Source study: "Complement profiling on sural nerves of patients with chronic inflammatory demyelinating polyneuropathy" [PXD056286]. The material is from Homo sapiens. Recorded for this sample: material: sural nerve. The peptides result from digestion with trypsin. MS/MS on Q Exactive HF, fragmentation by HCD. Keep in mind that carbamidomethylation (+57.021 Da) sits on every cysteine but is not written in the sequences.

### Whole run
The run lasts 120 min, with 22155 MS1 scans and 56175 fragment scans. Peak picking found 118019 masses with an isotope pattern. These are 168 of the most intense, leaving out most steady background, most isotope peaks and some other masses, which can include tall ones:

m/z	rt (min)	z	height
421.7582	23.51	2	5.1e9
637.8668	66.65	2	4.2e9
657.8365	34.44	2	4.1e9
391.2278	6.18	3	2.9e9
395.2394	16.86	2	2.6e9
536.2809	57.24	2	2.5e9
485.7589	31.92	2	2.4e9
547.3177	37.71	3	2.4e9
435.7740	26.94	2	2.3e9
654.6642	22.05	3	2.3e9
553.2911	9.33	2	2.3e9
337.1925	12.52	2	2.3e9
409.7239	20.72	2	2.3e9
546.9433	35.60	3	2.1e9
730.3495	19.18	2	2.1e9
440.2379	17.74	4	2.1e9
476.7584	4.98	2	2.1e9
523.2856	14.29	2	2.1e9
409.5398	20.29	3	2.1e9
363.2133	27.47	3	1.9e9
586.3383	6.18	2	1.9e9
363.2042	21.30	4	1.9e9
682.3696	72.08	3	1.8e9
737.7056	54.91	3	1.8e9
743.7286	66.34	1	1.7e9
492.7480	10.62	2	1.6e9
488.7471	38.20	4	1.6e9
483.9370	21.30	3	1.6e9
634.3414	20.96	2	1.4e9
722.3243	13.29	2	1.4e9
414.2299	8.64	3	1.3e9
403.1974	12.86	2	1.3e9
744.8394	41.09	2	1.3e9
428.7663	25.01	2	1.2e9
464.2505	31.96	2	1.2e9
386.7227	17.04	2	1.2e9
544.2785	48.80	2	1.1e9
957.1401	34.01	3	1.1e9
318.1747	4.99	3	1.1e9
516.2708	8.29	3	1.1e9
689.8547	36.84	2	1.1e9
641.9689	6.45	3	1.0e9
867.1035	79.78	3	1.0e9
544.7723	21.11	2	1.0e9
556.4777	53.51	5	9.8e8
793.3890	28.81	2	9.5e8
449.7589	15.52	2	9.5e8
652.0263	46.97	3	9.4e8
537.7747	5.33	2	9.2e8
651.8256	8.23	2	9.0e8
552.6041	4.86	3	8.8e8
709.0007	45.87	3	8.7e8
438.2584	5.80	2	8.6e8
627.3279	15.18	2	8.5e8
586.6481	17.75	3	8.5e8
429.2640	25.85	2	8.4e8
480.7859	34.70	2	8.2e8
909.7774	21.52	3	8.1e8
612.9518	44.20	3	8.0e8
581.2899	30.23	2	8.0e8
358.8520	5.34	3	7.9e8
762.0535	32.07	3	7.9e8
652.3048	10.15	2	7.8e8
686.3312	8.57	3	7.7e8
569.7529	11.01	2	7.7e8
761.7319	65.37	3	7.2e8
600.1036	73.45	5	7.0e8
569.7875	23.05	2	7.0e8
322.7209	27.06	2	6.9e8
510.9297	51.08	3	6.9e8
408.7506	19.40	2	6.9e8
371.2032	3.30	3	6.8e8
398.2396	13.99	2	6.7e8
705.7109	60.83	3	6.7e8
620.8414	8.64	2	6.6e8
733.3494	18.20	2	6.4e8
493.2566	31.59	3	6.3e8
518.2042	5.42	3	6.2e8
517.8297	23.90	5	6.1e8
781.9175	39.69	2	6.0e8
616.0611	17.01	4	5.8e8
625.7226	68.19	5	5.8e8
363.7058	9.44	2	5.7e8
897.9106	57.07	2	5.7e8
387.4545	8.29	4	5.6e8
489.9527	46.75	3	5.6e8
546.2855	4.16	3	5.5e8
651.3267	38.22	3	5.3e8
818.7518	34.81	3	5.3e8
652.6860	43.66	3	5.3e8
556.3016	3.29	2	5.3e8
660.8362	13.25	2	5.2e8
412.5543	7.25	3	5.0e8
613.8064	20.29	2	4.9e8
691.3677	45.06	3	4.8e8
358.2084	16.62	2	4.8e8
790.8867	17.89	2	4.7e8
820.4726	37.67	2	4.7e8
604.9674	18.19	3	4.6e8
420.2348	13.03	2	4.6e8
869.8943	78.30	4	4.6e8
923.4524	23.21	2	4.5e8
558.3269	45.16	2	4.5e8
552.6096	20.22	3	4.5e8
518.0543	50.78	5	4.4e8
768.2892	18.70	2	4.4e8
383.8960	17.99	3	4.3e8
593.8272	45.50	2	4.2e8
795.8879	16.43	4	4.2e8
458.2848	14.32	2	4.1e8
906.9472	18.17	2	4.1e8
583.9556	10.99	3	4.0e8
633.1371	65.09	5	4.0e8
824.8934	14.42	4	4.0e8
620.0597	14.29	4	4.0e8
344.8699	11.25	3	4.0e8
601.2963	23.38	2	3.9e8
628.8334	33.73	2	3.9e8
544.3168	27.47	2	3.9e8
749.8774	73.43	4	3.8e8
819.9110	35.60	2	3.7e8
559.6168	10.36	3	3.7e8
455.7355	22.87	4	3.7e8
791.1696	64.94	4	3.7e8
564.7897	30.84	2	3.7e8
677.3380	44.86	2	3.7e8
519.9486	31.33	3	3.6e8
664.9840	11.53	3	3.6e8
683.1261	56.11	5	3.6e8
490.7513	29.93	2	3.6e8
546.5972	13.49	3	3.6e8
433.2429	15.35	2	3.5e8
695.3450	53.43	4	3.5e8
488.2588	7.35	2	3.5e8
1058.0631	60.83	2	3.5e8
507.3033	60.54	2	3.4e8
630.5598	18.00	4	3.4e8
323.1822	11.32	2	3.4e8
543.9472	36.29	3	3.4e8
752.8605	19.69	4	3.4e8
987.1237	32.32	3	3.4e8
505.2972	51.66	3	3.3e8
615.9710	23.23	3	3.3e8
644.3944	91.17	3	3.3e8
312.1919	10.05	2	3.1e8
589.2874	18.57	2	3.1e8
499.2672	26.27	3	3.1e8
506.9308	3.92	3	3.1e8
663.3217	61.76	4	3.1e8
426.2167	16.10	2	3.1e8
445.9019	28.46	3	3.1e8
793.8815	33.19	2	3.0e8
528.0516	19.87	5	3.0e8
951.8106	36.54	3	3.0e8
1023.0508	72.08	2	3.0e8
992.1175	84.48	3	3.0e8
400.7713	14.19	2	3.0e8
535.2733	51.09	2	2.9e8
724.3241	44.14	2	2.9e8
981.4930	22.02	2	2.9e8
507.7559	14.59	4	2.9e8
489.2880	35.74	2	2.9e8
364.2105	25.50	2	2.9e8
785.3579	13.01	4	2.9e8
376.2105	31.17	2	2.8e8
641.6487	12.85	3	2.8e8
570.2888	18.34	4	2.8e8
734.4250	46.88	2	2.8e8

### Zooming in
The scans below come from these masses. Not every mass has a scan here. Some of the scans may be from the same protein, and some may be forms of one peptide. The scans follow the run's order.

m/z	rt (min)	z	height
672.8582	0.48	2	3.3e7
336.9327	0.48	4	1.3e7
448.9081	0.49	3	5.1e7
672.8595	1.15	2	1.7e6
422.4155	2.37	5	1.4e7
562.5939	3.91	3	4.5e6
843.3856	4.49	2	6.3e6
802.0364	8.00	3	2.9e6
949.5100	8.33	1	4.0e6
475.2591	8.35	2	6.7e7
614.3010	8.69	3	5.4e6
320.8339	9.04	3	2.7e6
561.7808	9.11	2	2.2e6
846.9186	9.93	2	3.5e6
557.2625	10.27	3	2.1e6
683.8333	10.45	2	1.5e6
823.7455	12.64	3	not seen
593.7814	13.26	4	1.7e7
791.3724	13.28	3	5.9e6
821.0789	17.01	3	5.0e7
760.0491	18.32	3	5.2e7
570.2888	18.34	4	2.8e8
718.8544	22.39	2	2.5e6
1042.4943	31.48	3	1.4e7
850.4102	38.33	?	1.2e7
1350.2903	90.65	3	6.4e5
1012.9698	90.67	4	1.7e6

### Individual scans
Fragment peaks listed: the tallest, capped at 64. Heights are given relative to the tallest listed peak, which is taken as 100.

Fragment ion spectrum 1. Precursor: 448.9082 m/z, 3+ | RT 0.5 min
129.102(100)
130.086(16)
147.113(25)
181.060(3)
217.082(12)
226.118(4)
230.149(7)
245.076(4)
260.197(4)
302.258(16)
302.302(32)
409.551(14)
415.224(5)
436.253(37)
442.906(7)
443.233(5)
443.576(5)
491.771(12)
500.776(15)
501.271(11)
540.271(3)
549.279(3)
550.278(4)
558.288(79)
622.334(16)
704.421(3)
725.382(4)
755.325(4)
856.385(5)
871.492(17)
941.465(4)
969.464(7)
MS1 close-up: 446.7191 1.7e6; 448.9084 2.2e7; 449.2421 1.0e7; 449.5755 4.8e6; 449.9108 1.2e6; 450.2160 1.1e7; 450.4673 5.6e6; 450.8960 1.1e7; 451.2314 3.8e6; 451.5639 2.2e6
Peptide: TKDEPQRETLK
Confidence in the match: 0.99
Next best: none close
Protein: CD9 antigen (CD9, P21926)
Interpreted peaks: y1 147.113, y2 260.197, y7 871.492, y7(2+) 436.253, y8(2+) 500.776, y9(2+) 558.288, y10(2+) 622.334, y10(3+) 415.224, b2 230.149, y1-18 129.102, y1-17 130.086, y8-18(2+) 491.771, y9-18(2+) 549.279, precursor-18(3+) 442.906, precursor-17(3+) 443.233, int. DE-28 217.082, int. PQ 226.118, int. DE 245.076

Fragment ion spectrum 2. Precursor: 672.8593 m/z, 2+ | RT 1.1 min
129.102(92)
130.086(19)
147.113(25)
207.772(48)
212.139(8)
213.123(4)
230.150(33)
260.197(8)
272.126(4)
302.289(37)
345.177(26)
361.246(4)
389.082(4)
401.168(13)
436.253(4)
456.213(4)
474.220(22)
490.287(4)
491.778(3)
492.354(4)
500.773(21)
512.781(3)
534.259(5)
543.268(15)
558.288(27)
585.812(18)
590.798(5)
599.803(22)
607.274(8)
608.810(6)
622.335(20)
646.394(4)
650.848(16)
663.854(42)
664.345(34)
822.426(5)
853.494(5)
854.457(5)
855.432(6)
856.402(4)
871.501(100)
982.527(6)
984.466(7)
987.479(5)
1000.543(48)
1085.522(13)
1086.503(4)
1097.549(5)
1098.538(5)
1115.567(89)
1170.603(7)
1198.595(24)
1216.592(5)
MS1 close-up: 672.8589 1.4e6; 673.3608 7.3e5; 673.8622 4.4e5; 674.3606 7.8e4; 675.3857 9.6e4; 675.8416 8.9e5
Same neutral mass as scan 1, in a different charge state. Recurring here: scan 1's b2, y1, y2, y7, y7(2+), y8(2+), y9(2+) and y10(2+).
Peptide: TKDEPQRETLK
Confidence in the match: 0.99
Next best: none close
Protein: CD9 antigen (CD9, P21926)
Interpreted peaks: y1 147.113, y2 260.197, y3 361.246, y4 490.287, y5 646.394, y7 871.501, y7(2+) 436.253, y8 1000.543, y8(2+) 500.773, y9 1115.567, y9(2+) 558.288, y10(2+) 622.335, b2 230.150, b3 345.177, b4 474.220, b7 855.432, b8 984.466, b9 1085.522, b9(2+) 543.268, b10 1198.595, b10(2+) 599.803, y1-18 129.102, y1-17 130.086, y7-18 853.494, y8-18 982.527, y9-18 1097.549, y9-17 1098.538, b2-18 212.139, b2-17 213.123, b4-18 456.213, b9-18(2+) 534.259, b10-18(2+) 590.798, precursor-18(2+) 663.854, precursor-17(2+) 664.345

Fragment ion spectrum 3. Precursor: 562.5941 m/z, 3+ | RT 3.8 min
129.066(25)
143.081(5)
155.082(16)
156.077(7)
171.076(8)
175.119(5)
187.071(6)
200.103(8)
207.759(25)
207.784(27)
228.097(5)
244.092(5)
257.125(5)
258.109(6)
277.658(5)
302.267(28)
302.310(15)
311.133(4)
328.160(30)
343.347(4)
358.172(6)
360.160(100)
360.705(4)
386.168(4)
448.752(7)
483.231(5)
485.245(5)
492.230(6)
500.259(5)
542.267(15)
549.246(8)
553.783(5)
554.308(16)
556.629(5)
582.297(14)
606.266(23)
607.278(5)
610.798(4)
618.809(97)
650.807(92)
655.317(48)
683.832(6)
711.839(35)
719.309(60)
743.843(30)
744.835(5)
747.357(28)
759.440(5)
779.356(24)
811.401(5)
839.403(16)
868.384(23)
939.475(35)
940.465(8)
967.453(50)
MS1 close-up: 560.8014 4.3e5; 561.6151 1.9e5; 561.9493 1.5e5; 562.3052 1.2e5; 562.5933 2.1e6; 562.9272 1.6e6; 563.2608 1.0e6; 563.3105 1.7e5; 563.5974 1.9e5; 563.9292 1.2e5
Peptide: GAAGEPGRDGVP(ox)GGP(ox)GM(ox)R
Confidence in the match: 0.75
Next best: none close
Protein: Collagen alpha-1(III) chain (COL3A1, P02461), if the peptide is right
Interpreted peaks: y1 175.119, y4 492.230, y5 549.246, y6 606.266, y7 719.309, y7(2+) 360.160, y13(2+) 650.807, y15(2+) 743.843, y16(2+) 779.356, b2 129.066, b3 200.103, b4 257.125, b5 386.168, b10 868.384, b11 967.453, y5-64 485.245, y6-64 542.267, y7-64 655.317, y7-64(2+) 328.160, y13-64(2+) 618.809, y15-64(2+) 711.839, y16-64(2+) 747.357, a5 358.172, int. AA 143.081, int. PG 155.082, int. P(ox)G 171.076, int. GE 187.071, int. P(ox)GG 228.097, int. AGE 258.109, int. PGRDG 483.231, int. PGRDGV 582.297

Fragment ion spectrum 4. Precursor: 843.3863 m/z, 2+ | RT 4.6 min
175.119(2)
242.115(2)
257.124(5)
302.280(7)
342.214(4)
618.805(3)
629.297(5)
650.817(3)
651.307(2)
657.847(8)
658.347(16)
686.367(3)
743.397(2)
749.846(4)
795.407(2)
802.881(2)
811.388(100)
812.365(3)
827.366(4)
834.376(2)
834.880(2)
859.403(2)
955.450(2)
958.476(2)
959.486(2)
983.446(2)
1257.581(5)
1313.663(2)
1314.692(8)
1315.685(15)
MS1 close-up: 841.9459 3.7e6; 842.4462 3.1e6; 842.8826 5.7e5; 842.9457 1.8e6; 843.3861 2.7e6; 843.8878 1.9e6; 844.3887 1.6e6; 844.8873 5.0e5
Peptide: GAAGEP(ox)GRDGVP(ox)GGP(ox)GMR
Confidence in the match: 0.30
Next best: GAAGEP(ox)GRDGVP(ox)GGPGM(ox)R (prob. 0.05)
The fragments leave the site open.
Protein: Collagen alpha-1(III) chain (COL3A1, P02461), if the peptide is right
Interpreted peaks (best match): y1 175.119, y9 859.403, y13(2+) 650.817, b4 257.124, b9 827.366, b11 983.446, precursor-18(2+) 834.376, precursor-17(2+) 834.880

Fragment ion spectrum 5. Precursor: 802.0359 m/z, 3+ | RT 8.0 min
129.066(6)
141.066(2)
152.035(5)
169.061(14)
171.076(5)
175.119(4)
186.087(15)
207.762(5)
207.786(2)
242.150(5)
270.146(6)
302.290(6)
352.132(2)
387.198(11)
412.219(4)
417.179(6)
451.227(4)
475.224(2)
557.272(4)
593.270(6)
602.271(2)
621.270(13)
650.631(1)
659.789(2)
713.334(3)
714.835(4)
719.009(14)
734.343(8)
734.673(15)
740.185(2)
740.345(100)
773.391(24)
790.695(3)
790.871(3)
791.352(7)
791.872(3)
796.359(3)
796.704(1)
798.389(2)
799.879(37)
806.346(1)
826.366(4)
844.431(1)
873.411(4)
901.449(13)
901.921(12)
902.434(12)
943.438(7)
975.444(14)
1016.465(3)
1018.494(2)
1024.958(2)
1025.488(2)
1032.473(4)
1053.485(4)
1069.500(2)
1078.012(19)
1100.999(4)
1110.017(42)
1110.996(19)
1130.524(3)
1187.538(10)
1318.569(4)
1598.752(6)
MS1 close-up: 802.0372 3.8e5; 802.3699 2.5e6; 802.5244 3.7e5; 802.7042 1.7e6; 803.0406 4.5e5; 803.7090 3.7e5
Peptide: GQP(ox)GVM(ox)GFP(ox)GP(ox)KGNDGAP(ox)GKNGER
Confidence in the match: 0.75
Next best: none close
Protein: Collagen alpha-1(III) chain (COL3A1, P02461), if the peptide is right
Interpreted peaks: y1 175.119, y4 475.224, y7 773.391, y7(2+) 387.198, y8 844.431, y9 901.449, y9(2+) 451.227, y10 1016.465, y11 1130.524, y12 1187.538, y14(2+) 714.835, y16 1598.752, y16(2+) 799.879, y17(2+) 873.411, y18(2+) 901.921, y19(2+) 975.444, y21(2+) 1053.485, y22(2+) 1110.017, y22(3+) 740.345, b2 186.087, b8 806.346, y15-18(2+) 734.343, y16-18(2+) 790.871, y19-64(2+) 943.438, y22-64(2+) 1078.012, y22-18(2+) 1100.999, b2-17 169.061, precursor-17(3+) 796.359, int. GA 129.066, int. P(ox)G 171.076, int. P(ox)K 242.150, int. P(ox)GV 270.146, int. M(ox)GF 352.132, int. P(ox)GP(ox)K 412.219, int. P(ox)GVM(ox) 417.179, int. P(ox)GVM(ox)GF 621.270

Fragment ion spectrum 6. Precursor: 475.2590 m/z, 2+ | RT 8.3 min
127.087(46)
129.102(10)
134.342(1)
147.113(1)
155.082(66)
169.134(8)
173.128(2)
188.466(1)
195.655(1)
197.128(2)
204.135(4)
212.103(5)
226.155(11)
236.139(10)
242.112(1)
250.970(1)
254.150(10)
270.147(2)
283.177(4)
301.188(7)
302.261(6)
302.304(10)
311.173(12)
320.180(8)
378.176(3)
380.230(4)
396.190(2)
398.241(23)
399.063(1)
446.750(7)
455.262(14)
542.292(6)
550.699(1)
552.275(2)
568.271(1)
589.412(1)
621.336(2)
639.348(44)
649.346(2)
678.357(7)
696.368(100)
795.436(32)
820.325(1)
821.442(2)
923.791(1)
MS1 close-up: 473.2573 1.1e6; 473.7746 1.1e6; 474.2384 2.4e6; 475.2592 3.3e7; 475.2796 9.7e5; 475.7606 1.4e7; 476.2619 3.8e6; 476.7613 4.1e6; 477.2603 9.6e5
Peptide: GPVGPSGPPGK
Confidence in the match: 0.99
Next best: none close
Protein: Collagen alpha-1(III) chain (COL3A1, P02461)
Interpreted peaks: y1 147.113, y2 204.135, y3 301.188, y4 398.241, y5 455.262, y6 542.292, y7 639.348, y7(2+) 320.180, y8 696.368, y9 795.436, y10(2+) 446.750, b2 155.082, b3 254.150, b4 311.173, b7 552.275, y1-18 129.102, y3-18 283.177, y4-18 380.230, y7-18 621.336, y8-18 678.357, b3-18 236.139, a2 127.087, a3 226.155, int. PV-28 169.134, int. PV 197.128, int. GPS 242.112

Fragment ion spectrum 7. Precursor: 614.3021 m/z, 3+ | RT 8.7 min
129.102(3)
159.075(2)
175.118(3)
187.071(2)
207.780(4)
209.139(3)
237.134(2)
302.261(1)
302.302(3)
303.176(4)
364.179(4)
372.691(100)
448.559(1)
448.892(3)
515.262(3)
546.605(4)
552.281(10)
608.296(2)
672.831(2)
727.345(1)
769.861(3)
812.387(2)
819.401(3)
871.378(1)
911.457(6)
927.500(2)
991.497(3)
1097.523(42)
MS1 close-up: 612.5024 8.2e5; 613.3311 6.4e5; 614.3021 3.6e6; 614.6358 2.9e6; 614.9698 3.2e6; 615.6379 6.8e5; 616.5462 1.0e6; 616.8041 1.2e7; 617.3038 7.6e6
Peptide: unknown

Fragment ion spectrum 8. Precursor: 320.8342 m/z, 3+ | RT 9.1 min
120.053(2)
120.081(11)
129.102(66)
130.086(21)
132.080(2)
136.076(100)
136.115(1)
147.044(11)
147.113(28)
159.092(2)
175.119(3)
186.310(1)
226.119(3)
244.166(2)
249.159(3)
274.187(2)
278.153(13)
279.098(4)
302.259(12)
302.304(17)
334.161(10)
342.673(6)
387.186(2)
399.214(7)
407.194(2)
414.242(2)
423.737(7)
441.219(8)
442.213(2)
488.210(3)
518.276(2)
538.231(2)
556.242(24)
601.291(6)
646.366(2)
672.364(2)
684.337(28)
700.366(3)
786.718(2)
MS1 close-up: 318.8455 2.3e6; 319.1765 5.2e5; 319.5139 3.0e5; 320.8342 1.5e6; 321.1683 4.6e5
Peptide: YIKDYMK
Confidence in the match: 0.99
Next best: none close
Protein: Translationally-controlled tumor protein (TPT1, P13693) (or a close relative)
Interpreted peaks: y1 147.113, y2 278.153, y3 441.219, y4 556.242, y5 684.337, y5(2+) 342.673, y6(2+) 399.214, y1-18 129.102, y1-17 130.086, y4-18 538.231, y5-17(2+) 334.161, a2 249.159, int. DY 279.098, int. KDY 407.194, imm Y 136.076

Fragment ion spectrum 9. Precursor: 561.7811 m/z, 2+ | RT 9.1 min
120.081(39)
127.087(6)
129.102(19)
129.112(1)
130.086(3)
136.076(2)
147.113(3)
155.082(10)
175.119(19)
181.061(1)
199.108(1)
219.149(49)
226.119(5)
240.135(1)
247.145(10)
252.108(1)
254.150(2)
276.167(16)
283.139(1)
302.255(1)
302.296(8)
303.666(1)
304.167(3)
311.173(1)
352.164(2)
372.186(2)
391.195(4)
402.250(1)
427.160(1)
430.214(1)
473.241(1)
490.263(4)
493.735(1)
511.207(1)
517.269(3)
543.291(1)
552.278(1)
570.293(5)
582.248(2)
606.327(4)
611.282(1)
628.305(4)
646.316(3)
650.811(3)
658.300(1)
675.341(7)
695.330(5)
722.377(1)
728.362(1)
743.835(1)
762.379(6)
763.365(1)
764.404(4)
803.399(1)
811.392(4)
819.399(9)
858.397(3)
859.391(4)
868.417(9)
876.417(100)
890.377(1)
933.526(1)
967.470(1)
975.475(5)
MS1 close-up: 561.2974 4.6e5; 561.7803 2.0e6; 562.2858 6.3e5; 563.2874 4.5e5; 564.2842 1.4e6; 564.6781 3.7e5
Peptide: FVGGSGQVSER
Confidence in the match: 0.99
Next best: none close
Protein: Amine oxidase [flavin-containing] B (MAOB, P27338) (or a close relative)
Interpreted peaks: y1 175.119, y3 391.195, y4 490.263, y6 675.341, y7 762.379, y9 876.417, y10 975.475, b2 247.145, b3 304.167, b9 819.399, y4-17 473.241, y9-18 858.397, y9-17 859.391, b5-18 430.214, a2 219.149, a3 276.167, int. SGQV 372.186, imm F 120.081, imm R 129.112

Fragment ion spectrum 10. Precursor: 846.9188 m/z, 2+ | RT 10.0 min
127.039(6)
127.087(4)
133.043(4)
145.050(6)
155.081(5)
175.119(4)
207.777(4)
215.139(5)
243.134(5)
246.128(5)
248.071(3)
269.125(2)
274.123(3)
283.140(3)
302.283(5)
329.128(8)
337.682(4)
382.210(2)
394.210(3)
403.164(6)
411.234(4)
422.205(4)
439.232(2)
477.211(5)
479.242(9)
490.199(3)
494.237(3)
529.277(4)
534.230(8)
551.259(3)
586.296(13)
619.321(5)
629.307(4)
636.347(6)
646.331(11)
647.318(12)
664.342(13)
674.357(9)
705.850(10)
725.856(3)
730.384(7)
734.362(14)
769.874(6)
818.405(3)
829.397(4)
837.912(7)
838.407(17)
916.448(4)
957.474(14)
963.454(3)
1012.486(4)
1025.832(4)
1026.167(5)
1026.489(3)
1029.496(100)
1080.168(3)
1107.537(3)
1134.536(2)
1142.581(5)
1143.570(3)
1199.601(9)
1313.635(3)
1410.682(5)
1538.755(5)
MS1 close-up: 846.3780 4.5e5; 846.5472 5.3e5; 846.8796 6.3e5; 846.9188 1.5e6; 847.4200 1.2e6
Peptide: no peptide assigned

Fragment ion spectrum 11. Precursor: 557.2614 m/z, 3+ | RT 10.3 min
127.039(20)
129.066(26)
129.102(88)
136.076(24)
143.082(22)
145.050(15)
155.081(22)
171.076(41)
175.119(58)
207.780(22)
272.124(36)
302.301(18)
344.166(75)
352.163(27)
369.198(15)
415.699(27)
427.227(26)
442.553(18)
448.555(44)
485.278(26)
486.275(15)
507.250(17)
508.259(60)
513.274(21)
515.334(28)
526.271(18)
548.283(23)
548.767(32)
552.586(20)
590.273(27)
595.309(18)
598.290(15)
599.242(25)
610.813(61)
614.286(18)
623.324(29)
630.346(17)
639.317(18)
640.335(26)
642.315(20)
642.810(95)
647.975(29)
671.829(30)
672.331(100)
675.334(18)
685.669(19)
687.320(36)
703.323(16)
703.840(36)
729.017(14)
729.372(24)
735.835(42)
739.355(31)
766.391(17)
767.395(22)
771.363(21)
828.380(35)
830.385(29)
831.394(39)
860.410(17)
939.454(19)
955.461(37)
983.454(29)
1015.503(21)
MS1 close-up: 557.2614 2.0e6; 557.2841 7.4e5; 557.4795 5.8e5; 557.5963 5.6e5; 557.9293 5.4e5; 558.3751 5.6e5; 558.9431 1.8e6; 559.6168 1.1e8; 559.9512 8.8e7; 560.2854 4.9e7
Peptide: GAAGEP(ox)GRDGVPGGP(ox)GMR
Confidence in the match: 0.30
Next best: none close
Protein: Collagen alpha-1(III) chain (COL3A1, P02461), if the peptide is right
Interpreted peaks: y1 175.119, y6 590.273, y7 687.320, y7(2+) 344.166, y13(2+) 642.810, y15(2+) 735.835, y16(2+) 771.363, b2 129.066, b11 983.454, y11-18(2+) 548.767, a11 955.461, int. DGV 272.124

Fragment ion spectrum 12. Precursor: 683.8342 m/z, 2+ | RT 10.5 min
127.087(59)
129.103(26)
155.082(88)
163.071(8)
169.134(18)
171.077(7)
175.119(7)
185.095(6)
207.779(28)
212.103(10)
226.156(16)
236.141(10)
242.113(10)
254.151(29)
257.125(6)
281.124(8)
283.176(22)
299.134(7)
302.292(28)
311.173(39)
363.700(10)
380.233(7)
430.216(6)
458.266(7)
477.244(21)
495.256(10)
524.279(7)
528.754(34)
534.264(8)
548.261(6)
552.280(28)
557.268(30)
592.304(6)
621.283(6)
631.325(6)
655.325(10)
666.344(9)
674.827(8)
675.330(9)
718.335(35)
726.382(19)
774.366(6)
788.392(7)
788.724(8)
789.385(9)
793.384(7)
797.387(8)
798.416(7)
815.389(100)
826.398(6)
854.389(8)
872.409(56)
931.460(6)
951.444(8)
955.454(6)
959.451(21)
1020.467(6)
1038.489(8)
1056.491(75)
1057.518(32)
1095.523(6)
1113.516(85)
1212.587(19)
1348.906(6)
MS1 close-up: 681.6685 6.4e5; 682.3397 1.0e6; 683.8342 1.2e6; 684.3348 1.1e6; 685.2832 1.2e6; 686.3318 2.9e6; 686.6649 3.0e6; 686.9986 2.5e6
Against scan 6, this peptide measures about 417.15 Da heavier. Shared peaks include that scan's b2, b3, b4 and b7. Shifted by that mass: scan 6's y2 to 621.283 (y7 here), y3 to 718.335 (y8 here), y4 to 815.389 (y9 here), y5 to 872.409 (y10 here), y6 to 959.451 (y11 here).
Peptide: GPVGPSGPPGKDGTSG
Confidence in the match: 0.99
Next best: none close
Protein: Collagen alpha-1(III) chain (COL3A1, P02461)
Interpreted peaks: y2 163.071, y7 621.283, y8 718.335, y9 815.389, y10 872.409, y11 959.451, y12 1056.491, y12(2+) 528.754, y13 1113.516, y13(2+) 557.268, y14 1212.587, y15(2+) 655.325, b2 155.082, b3 254.151, b4 311.173, b6 495.256, b7 552.280, y9-18 797.387, y10-18 854.389, y12-18 1038.489, y13-18 1095.523, y13-18(2+) 548.261, b3-18 236.141, b6-18 477.244, b7-18 534.264, b8-18 631.325, a2 127.087, a3 226.156, a4 283.176, precursor-18(2+) 674.827, precursor-17(2+) 675.330, int. GPS 242.113, int. GPSG 299.134, int. PPGK 380.233

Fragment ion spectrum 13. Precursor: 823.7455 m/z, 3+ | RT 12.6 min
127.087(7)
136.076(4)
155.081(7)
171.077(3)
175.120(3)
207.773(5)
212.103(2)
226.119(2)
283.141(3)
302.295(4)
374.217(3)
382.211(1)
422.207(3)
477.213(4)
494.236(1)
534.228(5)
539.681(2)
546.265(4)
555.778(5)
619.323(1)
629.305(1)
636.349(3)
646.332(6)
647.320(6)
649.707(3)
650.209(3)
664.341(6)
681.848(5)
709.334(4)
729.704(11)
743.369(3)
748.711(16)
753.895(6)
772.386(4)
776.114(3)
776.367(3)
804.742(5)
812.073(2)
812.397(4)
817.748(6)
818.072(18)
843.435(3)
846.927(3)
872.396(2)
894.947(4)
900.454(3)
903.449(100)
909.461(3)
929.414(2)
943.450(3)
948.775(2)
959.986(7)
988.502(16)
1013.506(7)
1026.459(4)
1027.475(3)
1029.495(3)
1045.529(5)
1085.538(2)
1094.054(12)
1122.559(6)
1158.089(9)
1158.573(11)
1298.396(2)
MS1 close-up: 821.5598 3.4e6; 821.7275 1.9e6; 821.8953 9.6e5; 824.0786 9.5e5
Peptide: GPAGPNGIP(ox)GEKGP(ox)AGERGAP(ox)GPAGPR
Confidence in the match: 0.15
Next best: GPAGPNGIP(ox)GEKGPAGERGAP(ox)GP(ox)AGPR (prob. 0.10); GPAGPNGIP(ox)GEKGPAGERGAP(ox)GPAGP(ox)R (prob. 0.10)
The fragments leave the site open.
Protein: Collagen alpha-1(III) chain (COL3A1, P02461), if the peptide is right
Interpreted peaks (best match): y1 175.120, y16(2+) 753.895, y18(2+) 846.927, y19(2+) 903.449, y20(2+) 959.986, y21(2+) 988.502, y22(2+) 1045.529, y23(2+) 1094.054, y24(2+) 1122.559, y24(3+) 748.711, y25(2+) 1158.089, y25(3+) 772.386, y26(3+) 804.742, b2 155.081, b3 226.119, b4 283.141, b6 494.236, b8 664.341, y19-17(2+) 894.947, y23-17(2+) 1085.538, b6-17 477.213, b7-17 534.228, b8-18 646.332, b8-17 647.320, a2 127.087, a8 636.349, precursor-18(3+) 817.748, precursor-17(3+) 818.072, int. P(ox)G 171.077, int. PN 212.103, int. PNGI 382.211

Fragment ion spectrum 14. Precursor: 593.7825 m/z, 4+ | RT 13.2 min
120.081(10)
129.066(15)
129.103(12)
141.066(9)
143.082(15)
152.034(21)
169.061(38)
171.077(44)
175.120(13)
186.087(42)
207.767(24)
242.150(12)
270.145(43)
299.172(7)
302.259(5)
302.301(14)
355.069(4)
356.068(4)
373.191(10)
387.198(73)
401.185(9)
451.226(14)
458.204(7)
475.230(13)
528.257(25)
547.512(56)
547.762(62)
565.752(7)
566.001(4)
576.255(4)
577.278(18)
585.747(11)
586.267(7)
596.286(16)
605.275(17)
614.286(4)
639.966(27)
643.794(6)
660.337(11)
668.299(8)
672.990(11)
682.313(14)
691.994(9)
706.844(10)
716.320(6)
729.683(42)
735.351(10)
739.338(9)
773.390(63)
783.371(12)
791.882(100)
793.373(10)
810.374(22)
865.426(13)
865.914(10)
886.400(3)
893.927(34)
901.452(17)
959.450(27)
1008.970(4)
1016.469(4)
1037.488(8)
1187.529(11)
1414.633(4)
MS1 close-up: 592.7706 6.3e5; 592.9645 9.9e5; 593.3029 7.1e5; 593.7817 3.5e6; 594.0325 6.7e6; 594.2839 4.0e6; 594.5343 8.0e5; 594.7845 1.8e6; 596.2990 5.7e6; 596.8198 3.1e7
Peptide: GQP(ox)GVMGFP(ox)GPKGNDGAP(ox)GKNGER
Confidence in the match: 0.90
Next best: none close
Protein: Collagen alpha-1(III) chain (COL3A1, P02461)
Interpreted peaks: y1 175.120, y4 475.230, y6 660.337, y7 773.390, y7(2+) 387.198, y9 901.452, y9(2+) 451.226, y10 1016.469, y11(2+) 565.752, y12 1187.529, y14(2+) 706.844, y15(2+) 735.351, y16(2+) 791.882, y16(3+) 528.257, y17(2+) 865.426, y17(3+) 577.278, y18(2+) 893.927, y18(3+) 596.286, y19(2+) 959.450, y19(3+) 639.966, y20(2+) 1008.970, y20(3+) 672.990, y21(2+) 1037.488, y21(3+) 691.994, y22(3+) 729.683, y22(4+) 547.512, b2 186.087, b6 586.267, y4-17 458.204, y16-17(2+) 783.371, b2-17 169.061, int. GA 129.066, int. P(ox)G-28 143.082, int. P(ox)G 171.077, int. P(ox)GV 270.145, int. P(ox)GK 299.172, int. P(ox)GVM 401.185, int. P(ox)GVMGF 605.275, imm F 120.081, y22(4+) iso1 547.762

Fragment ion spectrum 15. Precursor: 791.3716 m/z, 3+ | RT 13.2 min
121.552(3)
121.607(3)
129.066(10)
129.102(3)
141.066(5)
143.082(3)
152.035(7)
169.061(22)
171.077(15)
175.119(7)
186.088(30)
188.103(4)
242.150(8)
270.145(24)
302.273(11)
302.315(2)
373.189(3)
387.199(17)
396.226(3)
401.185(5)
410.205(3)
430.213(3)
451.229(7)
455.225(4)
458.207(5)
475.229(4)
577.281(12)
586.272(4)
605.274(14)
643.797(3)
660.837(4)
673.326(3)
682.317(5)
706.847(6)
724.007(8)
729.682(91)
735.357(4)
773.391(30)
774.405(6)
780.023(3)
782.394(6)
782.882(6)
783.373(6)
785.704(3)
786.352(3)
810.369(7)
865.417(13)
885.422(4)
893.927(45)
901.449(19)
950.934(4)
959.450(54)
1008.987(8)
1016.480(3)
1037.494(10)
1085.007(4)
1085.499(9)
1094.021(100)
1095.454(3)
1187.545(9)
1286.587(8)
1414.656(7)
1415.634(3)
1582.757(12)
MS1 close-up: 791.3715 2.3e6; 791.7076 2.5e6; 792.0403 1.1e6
The same neutral mass as scan 14, in a different charge state and at about the same time. The peaks in common include that scan's y14(2+), y15(2+), y17(2+), y18(2+), y19(2+), y20(2+), y21(2+) and y22(3+).
Peptide: GQP(ox)GVMGFP(ox)GPKGNDGAP(ox)GKNGER
Confidence in the match: 0.75
Next best: none close
Protein: Collagen alpha-1(III) chain (COL3A1, P02461), if the peptide is right
Interpreted peaks: y1 175.119, y4 475.229, y7 773.391, y7(2+) 387.199, y9 901.449, y9(2+) 451.229, y10 1016.480, y12 1187.545, y14(2+) 706.847, y15(2+) 735.357, y16 1582.757, y17(2+) 865.417, y18(2+) 893.927, y19(2+) 959.450, y20(2+) 1008.987, y21(2+) 1037.494, y22(2+) 1094.021, y22(3+) 729.682, b2 186.088, b5 455.225, b6 586.272, y16-18(2+) 782.882, y16-17(2+) 783.373, y18-17(2+) 885.422, y19-17(2+) 950.934, y22-18(2+) 1085.007, y22-17(2+) 1085.499, b2-17 169.061, precursor-17(3+) 785.704, int. GA 129.066, int. P(ox)G-28 143.082, int. P(ox)G 171.077, int. P(ox)GV 270.145, int. P(ox)GPK 396.226, int. P(ox)GVM 401.185, int. P(ox)GVMG 458.207, int. P(ox)GVMGF 605.274

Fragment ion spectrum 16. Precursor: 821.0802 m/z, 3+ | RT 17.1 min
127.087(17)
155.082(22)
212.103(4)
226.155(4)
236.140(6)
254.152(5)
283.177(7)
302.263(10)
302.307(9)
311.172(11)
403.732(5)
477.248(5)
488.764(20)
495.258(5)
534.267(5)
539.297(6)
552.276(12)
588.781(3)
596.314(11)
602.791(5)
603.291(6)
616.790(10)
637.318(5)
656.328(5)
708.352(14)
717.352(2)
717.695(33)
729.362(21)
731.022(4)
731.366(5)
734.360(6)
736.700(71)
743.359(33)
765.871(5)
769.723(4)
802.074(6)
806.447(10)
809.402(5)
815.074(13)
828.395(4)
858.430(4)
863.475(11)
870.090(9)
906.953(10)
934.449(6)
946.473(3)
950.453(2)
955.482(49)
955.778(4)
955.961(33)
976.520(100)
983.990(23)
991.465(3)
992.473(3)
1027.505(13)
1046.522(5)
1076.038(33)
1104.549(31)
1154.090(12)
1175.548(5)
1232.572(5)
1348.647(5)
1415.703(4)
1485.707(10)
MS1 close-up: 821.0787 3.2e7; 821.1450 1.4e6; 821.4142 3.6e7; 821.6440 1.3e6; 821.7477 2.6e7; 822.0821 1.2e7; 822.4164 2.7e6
Compared with scan 12, the neutral mass is about 1094.56 Da heavier. The peaks in common include scan 12's b2, b3, b4, b6 and b7. Shifted by that mass, divided by the ion's charge: scan 12's y12(2+) to 1076.038 (y23(2+) here), y13(2+) to 1104.549 (y24(2+) here).
Peptide: GPVGPSGPPGKDGTSGHP(ox)GPIGPP(ox)GPR
Confidence in the match: 0.65
Next best: none close
Protein: Collagen alpha-1(III) chain (COL3A1, P02461), if the peptide is right
Interpreted peaks: y5 539.297, y6 596.314, y8 806.447, y8(2+) 403.732, y9 863.475, y10 976.520, y10(2+) 488.764, y15 1415.703, y15(2+) 708.352, y16(2+) 765.871, y18(2+) 858.430, y19(2+) 906.953, y20(2+) 955.482, y21(2+) 983.990, y22(2+) 1027.505, y23(2+) 1076.038, y24(2+) 1104.549, y24(3+) 736.700, y25(2+) 1154.090, y25(3+) 769.723, y26(3+) 802.074, b2 155.082, b3 254.152, b4 311.172, b6 495.258, b7 552.276, b12 1046.522, b14(2+) 602.791, b16 1348.647, b17 1485.707, b17(2+) 743.359, b19(2+) 828.395, y20-18(2+) 946.473, b3-18 236.140, b6-18 477.248, b7-18 534.267, b15-18(2+) 637.318, b17-18(2+) 734.360, a2 127.087, a3 226.155, a4 283.177, precursor-18(3+) 815.074, b14(2+) iso1 603.291

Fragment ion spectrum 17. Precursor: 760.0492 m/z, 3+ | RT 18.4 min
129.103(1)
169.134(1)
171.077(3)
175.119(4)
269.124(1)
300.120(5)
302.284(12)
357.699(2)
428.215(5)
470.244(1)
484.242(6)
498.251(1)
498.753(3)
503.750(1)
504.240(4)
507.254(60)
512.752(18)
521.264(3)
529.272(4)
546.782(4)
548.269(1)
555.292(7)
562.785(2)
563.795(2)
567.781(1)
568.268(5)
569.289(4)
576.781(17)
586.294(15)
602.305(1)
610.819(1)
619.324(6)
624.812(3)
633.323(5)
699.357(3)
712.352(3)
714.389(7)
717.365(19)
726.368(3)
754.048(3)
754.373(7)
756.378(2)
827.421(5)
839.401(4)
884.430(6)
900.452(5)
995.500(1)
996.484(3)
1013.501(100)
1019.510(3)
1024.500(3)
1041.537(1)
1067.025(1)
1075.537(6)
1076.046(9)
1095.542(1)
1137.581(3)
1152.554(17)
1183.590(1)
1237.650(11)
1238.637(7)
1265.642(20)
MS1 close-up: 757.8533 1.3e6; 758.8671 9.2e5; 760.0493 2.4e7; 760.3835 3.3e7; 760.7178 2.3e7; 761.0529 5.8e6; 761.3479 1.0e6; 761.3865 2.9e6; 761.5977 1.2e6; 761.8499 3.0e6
Peptide: GAP(ox)GFRGPAGPNGIP(ox)GEKGPAGER
Confidence in the match: 0.75
Next best: none close
Protein: Collagen alpha-1(III) chain (COL3A1, P02461), if the peptide is right
Interpreted peaks: y1 175.119, y5 529.272, y6 586.294, y7 714.389, y7(2+) 357.699, y9 900.452, y10 1013.501, y10(2+) 507.254, y11(2+) 563.795, y15(2+) 726.368, y22(2+) 1075.537, b6 602.305, b8 756.378, b9 827.421, b10 884.430, b12 1095.542, b12(2+) 548.269, b13 1152.554, b13(2+) 576.781, b14 1265.642, b14(2+) 633.323, y10-18 995.500, y10-17 996.484, y10-18(2+) 498.251, y15-18(2+) 717.365, y22-17(2+) 1067.025, b13-18(2+) 567.781, b13-17(2+) 568.268, b14-17(2+) 624.812, a14 1237.650, precursor-18(3+) 754.048, precursor-17(3+) 754.373, int. P(ox)G 171.077, int. GPN 269.124, int. P(ox)GE 300.120, int. P(ox)GEK 428.215, y22(2+) iso1 1076.046

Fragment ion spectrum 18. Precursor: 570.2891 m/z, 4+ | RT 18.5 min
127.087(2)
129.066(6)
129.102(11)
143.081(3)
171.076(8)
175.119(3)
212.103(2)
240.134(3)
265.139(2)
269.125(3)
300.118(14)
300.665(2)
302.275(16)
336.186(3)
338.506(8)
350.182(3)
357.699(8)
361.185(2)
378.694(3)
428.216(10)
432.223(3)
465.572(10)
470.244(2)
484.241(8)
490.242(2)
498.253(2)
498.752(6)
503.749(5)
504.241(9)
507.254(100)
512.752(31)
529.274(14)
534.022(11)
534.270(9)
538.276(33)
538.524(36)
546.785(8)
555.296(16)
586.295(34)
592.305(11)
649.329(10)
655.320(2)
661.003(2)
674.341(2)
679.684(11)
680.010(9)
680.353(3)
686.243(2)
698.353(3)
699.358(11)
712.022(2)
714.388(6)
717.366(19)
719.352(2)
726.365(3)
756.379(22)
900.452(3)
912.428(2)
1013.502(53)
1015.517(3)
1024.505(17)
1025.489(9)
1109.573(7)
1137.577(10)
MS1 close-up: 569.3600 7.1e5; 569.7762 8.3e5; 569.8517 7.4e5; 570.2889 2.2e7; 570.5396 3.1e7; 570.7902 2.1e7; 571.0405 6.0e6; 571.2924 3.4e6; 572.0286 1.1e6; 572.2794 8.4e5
Peptide: GAP(ox)GFRGPAGPNGIP(ox)GEKGPAGER
Confidence in the match: 0.65
Next best: none close
Protein: Collagen alpha-1(III) chain (COL3A1, P02461), if the peptide is right
Interpreted peaks: y1 175.119, y3 361.185, y4 432.223, y5 529.274, y5(2+) 265.139, y6 586.295, y7 714.388, y7(2+) 357.699, y9 900.452, y10 1013.502, y10(2+) 507.254, y10(3+) 338.506, y12(2+) 592.305, y13(2+) 649.329, y14(3+) 465.572, y15(2+) 726.365, y21(3+) 679.684, y22(3+) 717.366, y22(4+) 538.276, b2 129.066, b8 756.379, b8(2+) 378.694, y10-18(2+) 498.253, int. P(ox)G-28 143.081, int. P(ox)G 171.076, int. PN 212.103, int. GPN 269.125, int. P(ox)GE 300.118, int. P(ox)GEK 428.216, y22(4+) iso1 538.524

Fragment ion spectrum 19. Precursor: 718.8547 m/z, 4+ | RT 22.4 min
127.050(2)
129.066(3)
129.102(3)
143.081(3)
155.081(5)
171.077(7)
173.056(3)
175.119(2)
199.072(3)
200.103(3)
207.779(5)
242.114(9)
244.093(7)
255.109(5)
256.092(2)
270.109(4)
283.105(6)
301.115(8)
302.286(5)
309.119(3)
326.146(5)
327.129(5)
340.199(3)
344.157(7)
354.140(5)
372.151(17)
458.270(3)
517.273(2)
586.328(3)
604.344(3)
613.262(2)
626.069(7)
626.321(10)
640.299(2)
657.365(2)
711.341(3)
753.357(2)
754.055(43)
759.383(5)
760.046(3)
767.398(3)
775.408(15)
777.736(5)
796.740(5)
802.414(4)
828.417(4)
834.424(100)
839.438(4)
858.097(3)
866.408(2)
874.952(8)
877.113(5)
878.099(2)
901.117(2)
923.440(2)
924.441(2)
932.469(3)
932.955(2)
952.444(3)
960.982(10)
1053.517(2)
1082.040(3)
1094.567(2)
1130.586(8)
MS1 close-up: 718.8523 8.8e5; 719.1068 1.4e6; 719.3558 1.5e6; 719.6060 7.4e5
Peptide: GDAGAP(ox)GAPGGKGDAGAP(ox)GERGPP(ox)GLAGAP(ox)GLR
Confidence in the match: 0.65
Next best: none close
Protein: Collagen alpha-1(III) chain (COL3A1, P02461), if the peptide is right
Interpreted peaks: y1 175.119, y4 458.270, y6 586.328, y7 657.365, y16(2+) 775.408, y16(3+) 517.273, y18(2+) 839.438, y19(2+) 874.952, y20(2+) 932.469, y21(2+) 960.982, y23(2+) 1053.517, y24(2+) 1082.040, y25(2+) 1130.586, y25(3+) 754.055, y26(3+) 777.736, y27(3+) 796.740, y28(3+) 834.424, y29(3+) 858.097, y30(3+) 877.113, b2 173.056, b3 244.093, b4 301.115, b5 372.151, b8 613.262, b12 952.444, y17-17(2+) 802.414, b4-18 283.105, b5-18 354.140, a5 344.157, int. AG 129.066, int. P(ox)G-28 143.081, int. PG 155.081, int. P(ox)G 171.077, int. AGA 200.103, int. GAP(ox) 242.114, int. PGGK 340.199

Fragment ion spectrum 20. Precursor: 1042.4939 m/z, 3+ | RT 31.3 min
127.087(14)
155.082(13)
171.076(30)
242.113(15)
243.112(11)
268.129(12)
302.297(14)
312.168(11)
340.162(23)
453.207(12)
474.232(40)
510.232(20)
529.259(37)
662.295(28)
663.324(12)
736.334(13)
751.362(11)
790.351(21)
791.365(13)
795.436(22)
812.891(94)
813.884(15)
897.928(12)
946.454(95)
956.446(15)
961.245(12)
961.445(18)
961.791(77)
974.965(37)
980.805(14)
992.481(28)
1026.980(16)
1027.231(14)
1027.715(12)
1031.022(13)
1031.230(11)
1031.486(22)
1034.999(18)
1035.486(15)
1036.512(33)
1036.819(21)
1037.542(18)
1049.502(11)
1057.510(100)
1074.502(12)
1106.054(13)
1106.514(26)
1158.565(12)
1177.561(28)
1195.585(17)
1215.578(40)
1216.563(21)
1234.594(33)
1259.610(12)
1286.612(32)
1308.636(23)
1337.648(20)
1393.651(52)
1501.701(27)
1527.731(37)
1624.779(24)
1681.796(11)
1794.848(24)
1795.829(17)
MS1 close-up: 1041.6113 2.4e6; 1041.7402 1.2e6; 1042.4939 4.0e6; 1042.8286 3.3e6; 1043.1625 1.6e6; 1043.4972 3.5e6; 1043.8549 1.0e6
Peptide: GGAGPP(ox)GPEGGKGAAGPP(ox)GPP(ox)GAAGTPGLQGMP(ox)GER
Confidence in the match: 0.70
Next best: none close
Protein: Collagen alpha-1(III) chain (COL3A1, P02461), if the peptide is right
Interpreted peaks: y4 474.232, y6 662.295, y7 790.351, y10 1057.510, y10(2+) 529.259, y11 1158.565, y12 1215.578, y13 1286.612, y16 1527.731, y17 1624.779, y17(2+) 812.891, y18 1681.796, y19 1794.848, y19(2+) 897.928, y20(2+) 946.454, y21(2+) 974.965, y24(2+) 1074.502, y27(2+) 1195.585, y29(2+) 1308.636, y31(2+) 1393.651, y33(3+) 980.805, b4 243.112, b5 340.162, b6 453.207, b7 510.232, b9 736.334, b13 1035.486, b14 1106.514, b15 1177.561, b16 1234.594, b19 1501.701, b19(2+) 751.362, b26(2+) 1034.999, b12-17 961.445, b16-18 1216.563, b20-17(2+) 791.365, a5 312.168, precursor-17(3+) 1036.819, int. GP-28 127.087, int. GP 155.082, int. P(ox)G 171.076, int. P(ox)GA 242.113, int. GPP(ox) 268.129

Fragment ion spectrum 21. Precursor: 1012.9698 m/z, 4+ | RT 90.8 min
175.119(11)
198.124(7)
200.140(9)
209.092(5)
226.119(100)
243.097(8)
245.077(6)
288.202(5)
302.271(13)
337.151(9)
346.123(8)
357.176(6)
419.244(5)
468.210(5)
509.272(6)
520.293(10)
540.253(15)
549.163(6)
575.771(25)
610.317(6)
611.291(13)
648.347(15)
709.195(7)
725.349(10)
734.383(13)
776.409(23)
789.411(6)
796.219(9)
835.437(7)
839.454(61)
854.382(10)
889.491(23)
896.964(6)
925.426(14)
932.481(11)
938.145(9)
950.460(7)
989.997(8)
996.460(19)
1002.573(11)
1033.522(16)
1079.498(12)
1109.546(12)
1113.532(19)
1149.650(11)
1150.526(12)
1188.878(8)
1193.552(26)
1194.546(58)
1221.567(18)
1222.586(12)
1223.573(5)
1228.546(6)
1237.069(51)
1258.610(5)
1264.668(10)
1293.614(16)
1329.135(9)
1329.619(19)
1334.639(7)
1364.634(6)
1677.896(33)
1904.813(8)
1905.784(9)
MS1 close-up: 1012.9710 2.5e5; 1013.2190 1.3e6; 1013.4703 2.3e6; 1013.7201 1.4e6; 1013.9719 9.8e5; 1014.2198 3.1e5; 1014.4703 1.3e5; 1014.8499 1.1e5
Peptide: (ac)-AEPQPPSGGLTDEAALSCCSDADPSTKDFLLQQTMLR
Confidence in the match: 0.99
Next best: none close
Protein: Lactoylglutathione lyase (GLO1, Q04760)
Interpreted peaks: y1 175.119, y2 288.202, y3 419.244, y4 520.293, y5 648.347, y6 776.409, y7 889.491, y8 1002.573, y9 1149.650, y10 1264.668, y14 1677.896, y14(2+) 839.454, y15(2+) 896.964, y16(2+) 932.481, y17(2+) 989.997, y18(2+) 1033.522, y19(2+) 1113.532, y20(2+) 1193.552, y21(2+) 1237.069, y22(2+) 1293.614, y23(2+) 1329.135, y24(2+) 1364.634, y33(3+) 1194.546, b2 243.097, b4 468.210, y21-17(2+) 1228.546, int. PQ-28 198.124, int. PQ 226.119, int. DE 245.077, int. TDE 346.123, int. PPSGGL 509.272

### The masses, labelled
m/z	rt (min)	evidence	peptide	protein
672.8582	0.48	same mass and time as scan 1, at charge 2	TKDEPQRETLK	CD9
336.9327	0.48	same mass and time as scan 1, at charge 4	TKDEPQRETLK	CD9
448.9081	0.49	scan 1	TKDEPQRETLK	CD9
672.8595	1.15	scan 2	TKDEPQRETLK	CD9
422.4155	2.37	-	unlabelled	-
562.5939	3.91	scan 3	GAAGEPGRDGVP(ox)GGP(ox)GM(ox)R (uncertain)	COL3A1, if the peptide is right
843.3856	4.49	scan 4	GAAGEP(ox)GRDGVP(ox)GGP(ox)GMR (only a guess)	COL3A1, if the peptide is right
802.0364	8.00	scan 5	GQP(ox)GVM(ox)GFP(ox)GP(ox)KGNDGAP(ox)GKNGER (uncertain)	COL3A1, if the peptide is right
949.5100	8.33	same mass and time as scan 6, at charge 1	GPVGPSGPPGK	COL3A1
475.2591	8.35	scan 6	GPVGPSGPPGK	COL3A1
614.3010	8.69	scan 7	unlabelled	-
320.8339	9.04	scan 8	YIKDYMK	TPT1 (or a close relative)
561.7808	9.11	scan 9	FVGGSGQVSER	MAOB (or a close relative)
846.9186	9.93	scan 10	unlabelled	-
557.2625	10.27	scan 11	GAAGEP(ox)GRDGVPGGP(ox)GMR (only a guess)	COL3A1, if the peptide is right
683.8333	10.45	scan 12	GPVGPSGPPGKDGTSG	COL3A1
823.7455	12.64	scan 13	GPAGPNGIP(ox)GEKGP(ox)AGERGAP(ox)GPAGPR (only a guess)	COL3A1, if the peptide is right
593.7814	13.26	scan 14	GQP(ox)GVMGFP(ox)GPKGNDGAP(ox)GKNGER	COL3A1
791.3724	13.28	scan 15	GQP(ox)GVMGFP(ox)GPKGNDGAP(ox)GKNGER (uncertain)	COL3A1, if the peptide is right
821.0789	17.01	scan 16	GPVGPSGPPGKDGTSGHP(ox)GPIGPP(ox)GPR (uncertain)	COL3A1, if the peptide is right
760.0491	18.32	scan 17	GAP(ox)GFRGPAGPNGIP(ox)GEKGPAGER (uncertain)	COL3A1, if the peptide is right
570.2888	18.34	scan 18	GAP(ox)GFRGPAGPNGIP(ox)GEKGPAGER (uncertain)	COL3A1, if the peptide is right
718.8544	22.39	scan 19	GDAGAP(ox)GAPGGKGDAGAP(ox)GERGPP(ox)GLAGAP(ox)GLR (uncertain)	COL3A1, if the peptide is right
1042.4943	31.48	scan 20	GGAGPP(ox)GPEGGKGAAGPP(ox)GPP(ox)GAAGTPGLQGMP(ox)GER (uncertain)	COL3A1, if the peptide is right
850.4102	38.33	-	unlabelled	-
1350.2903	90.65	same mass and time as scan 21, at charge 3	(ac)-AEPQPPSGGLTDEAALSCCSDADPSTKDFLLQQTMLR	GLO1
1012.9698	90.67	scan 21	(ac)-AEPQPPSGGLTDEAALSCCSDADPSTKDFLLQQTMLR	GLO1

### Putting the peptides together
- Scans 6, 12 and 14: 3 peptides of Collagen alpha-1(III) chain (COL3A1, P02461). These scans cover residues 573-596 and 1140-1155 of its 1466 residues. Scans 3, 4, 5, 11, 13, 15, 16, 17, 18, 19 and 20 may belong here too.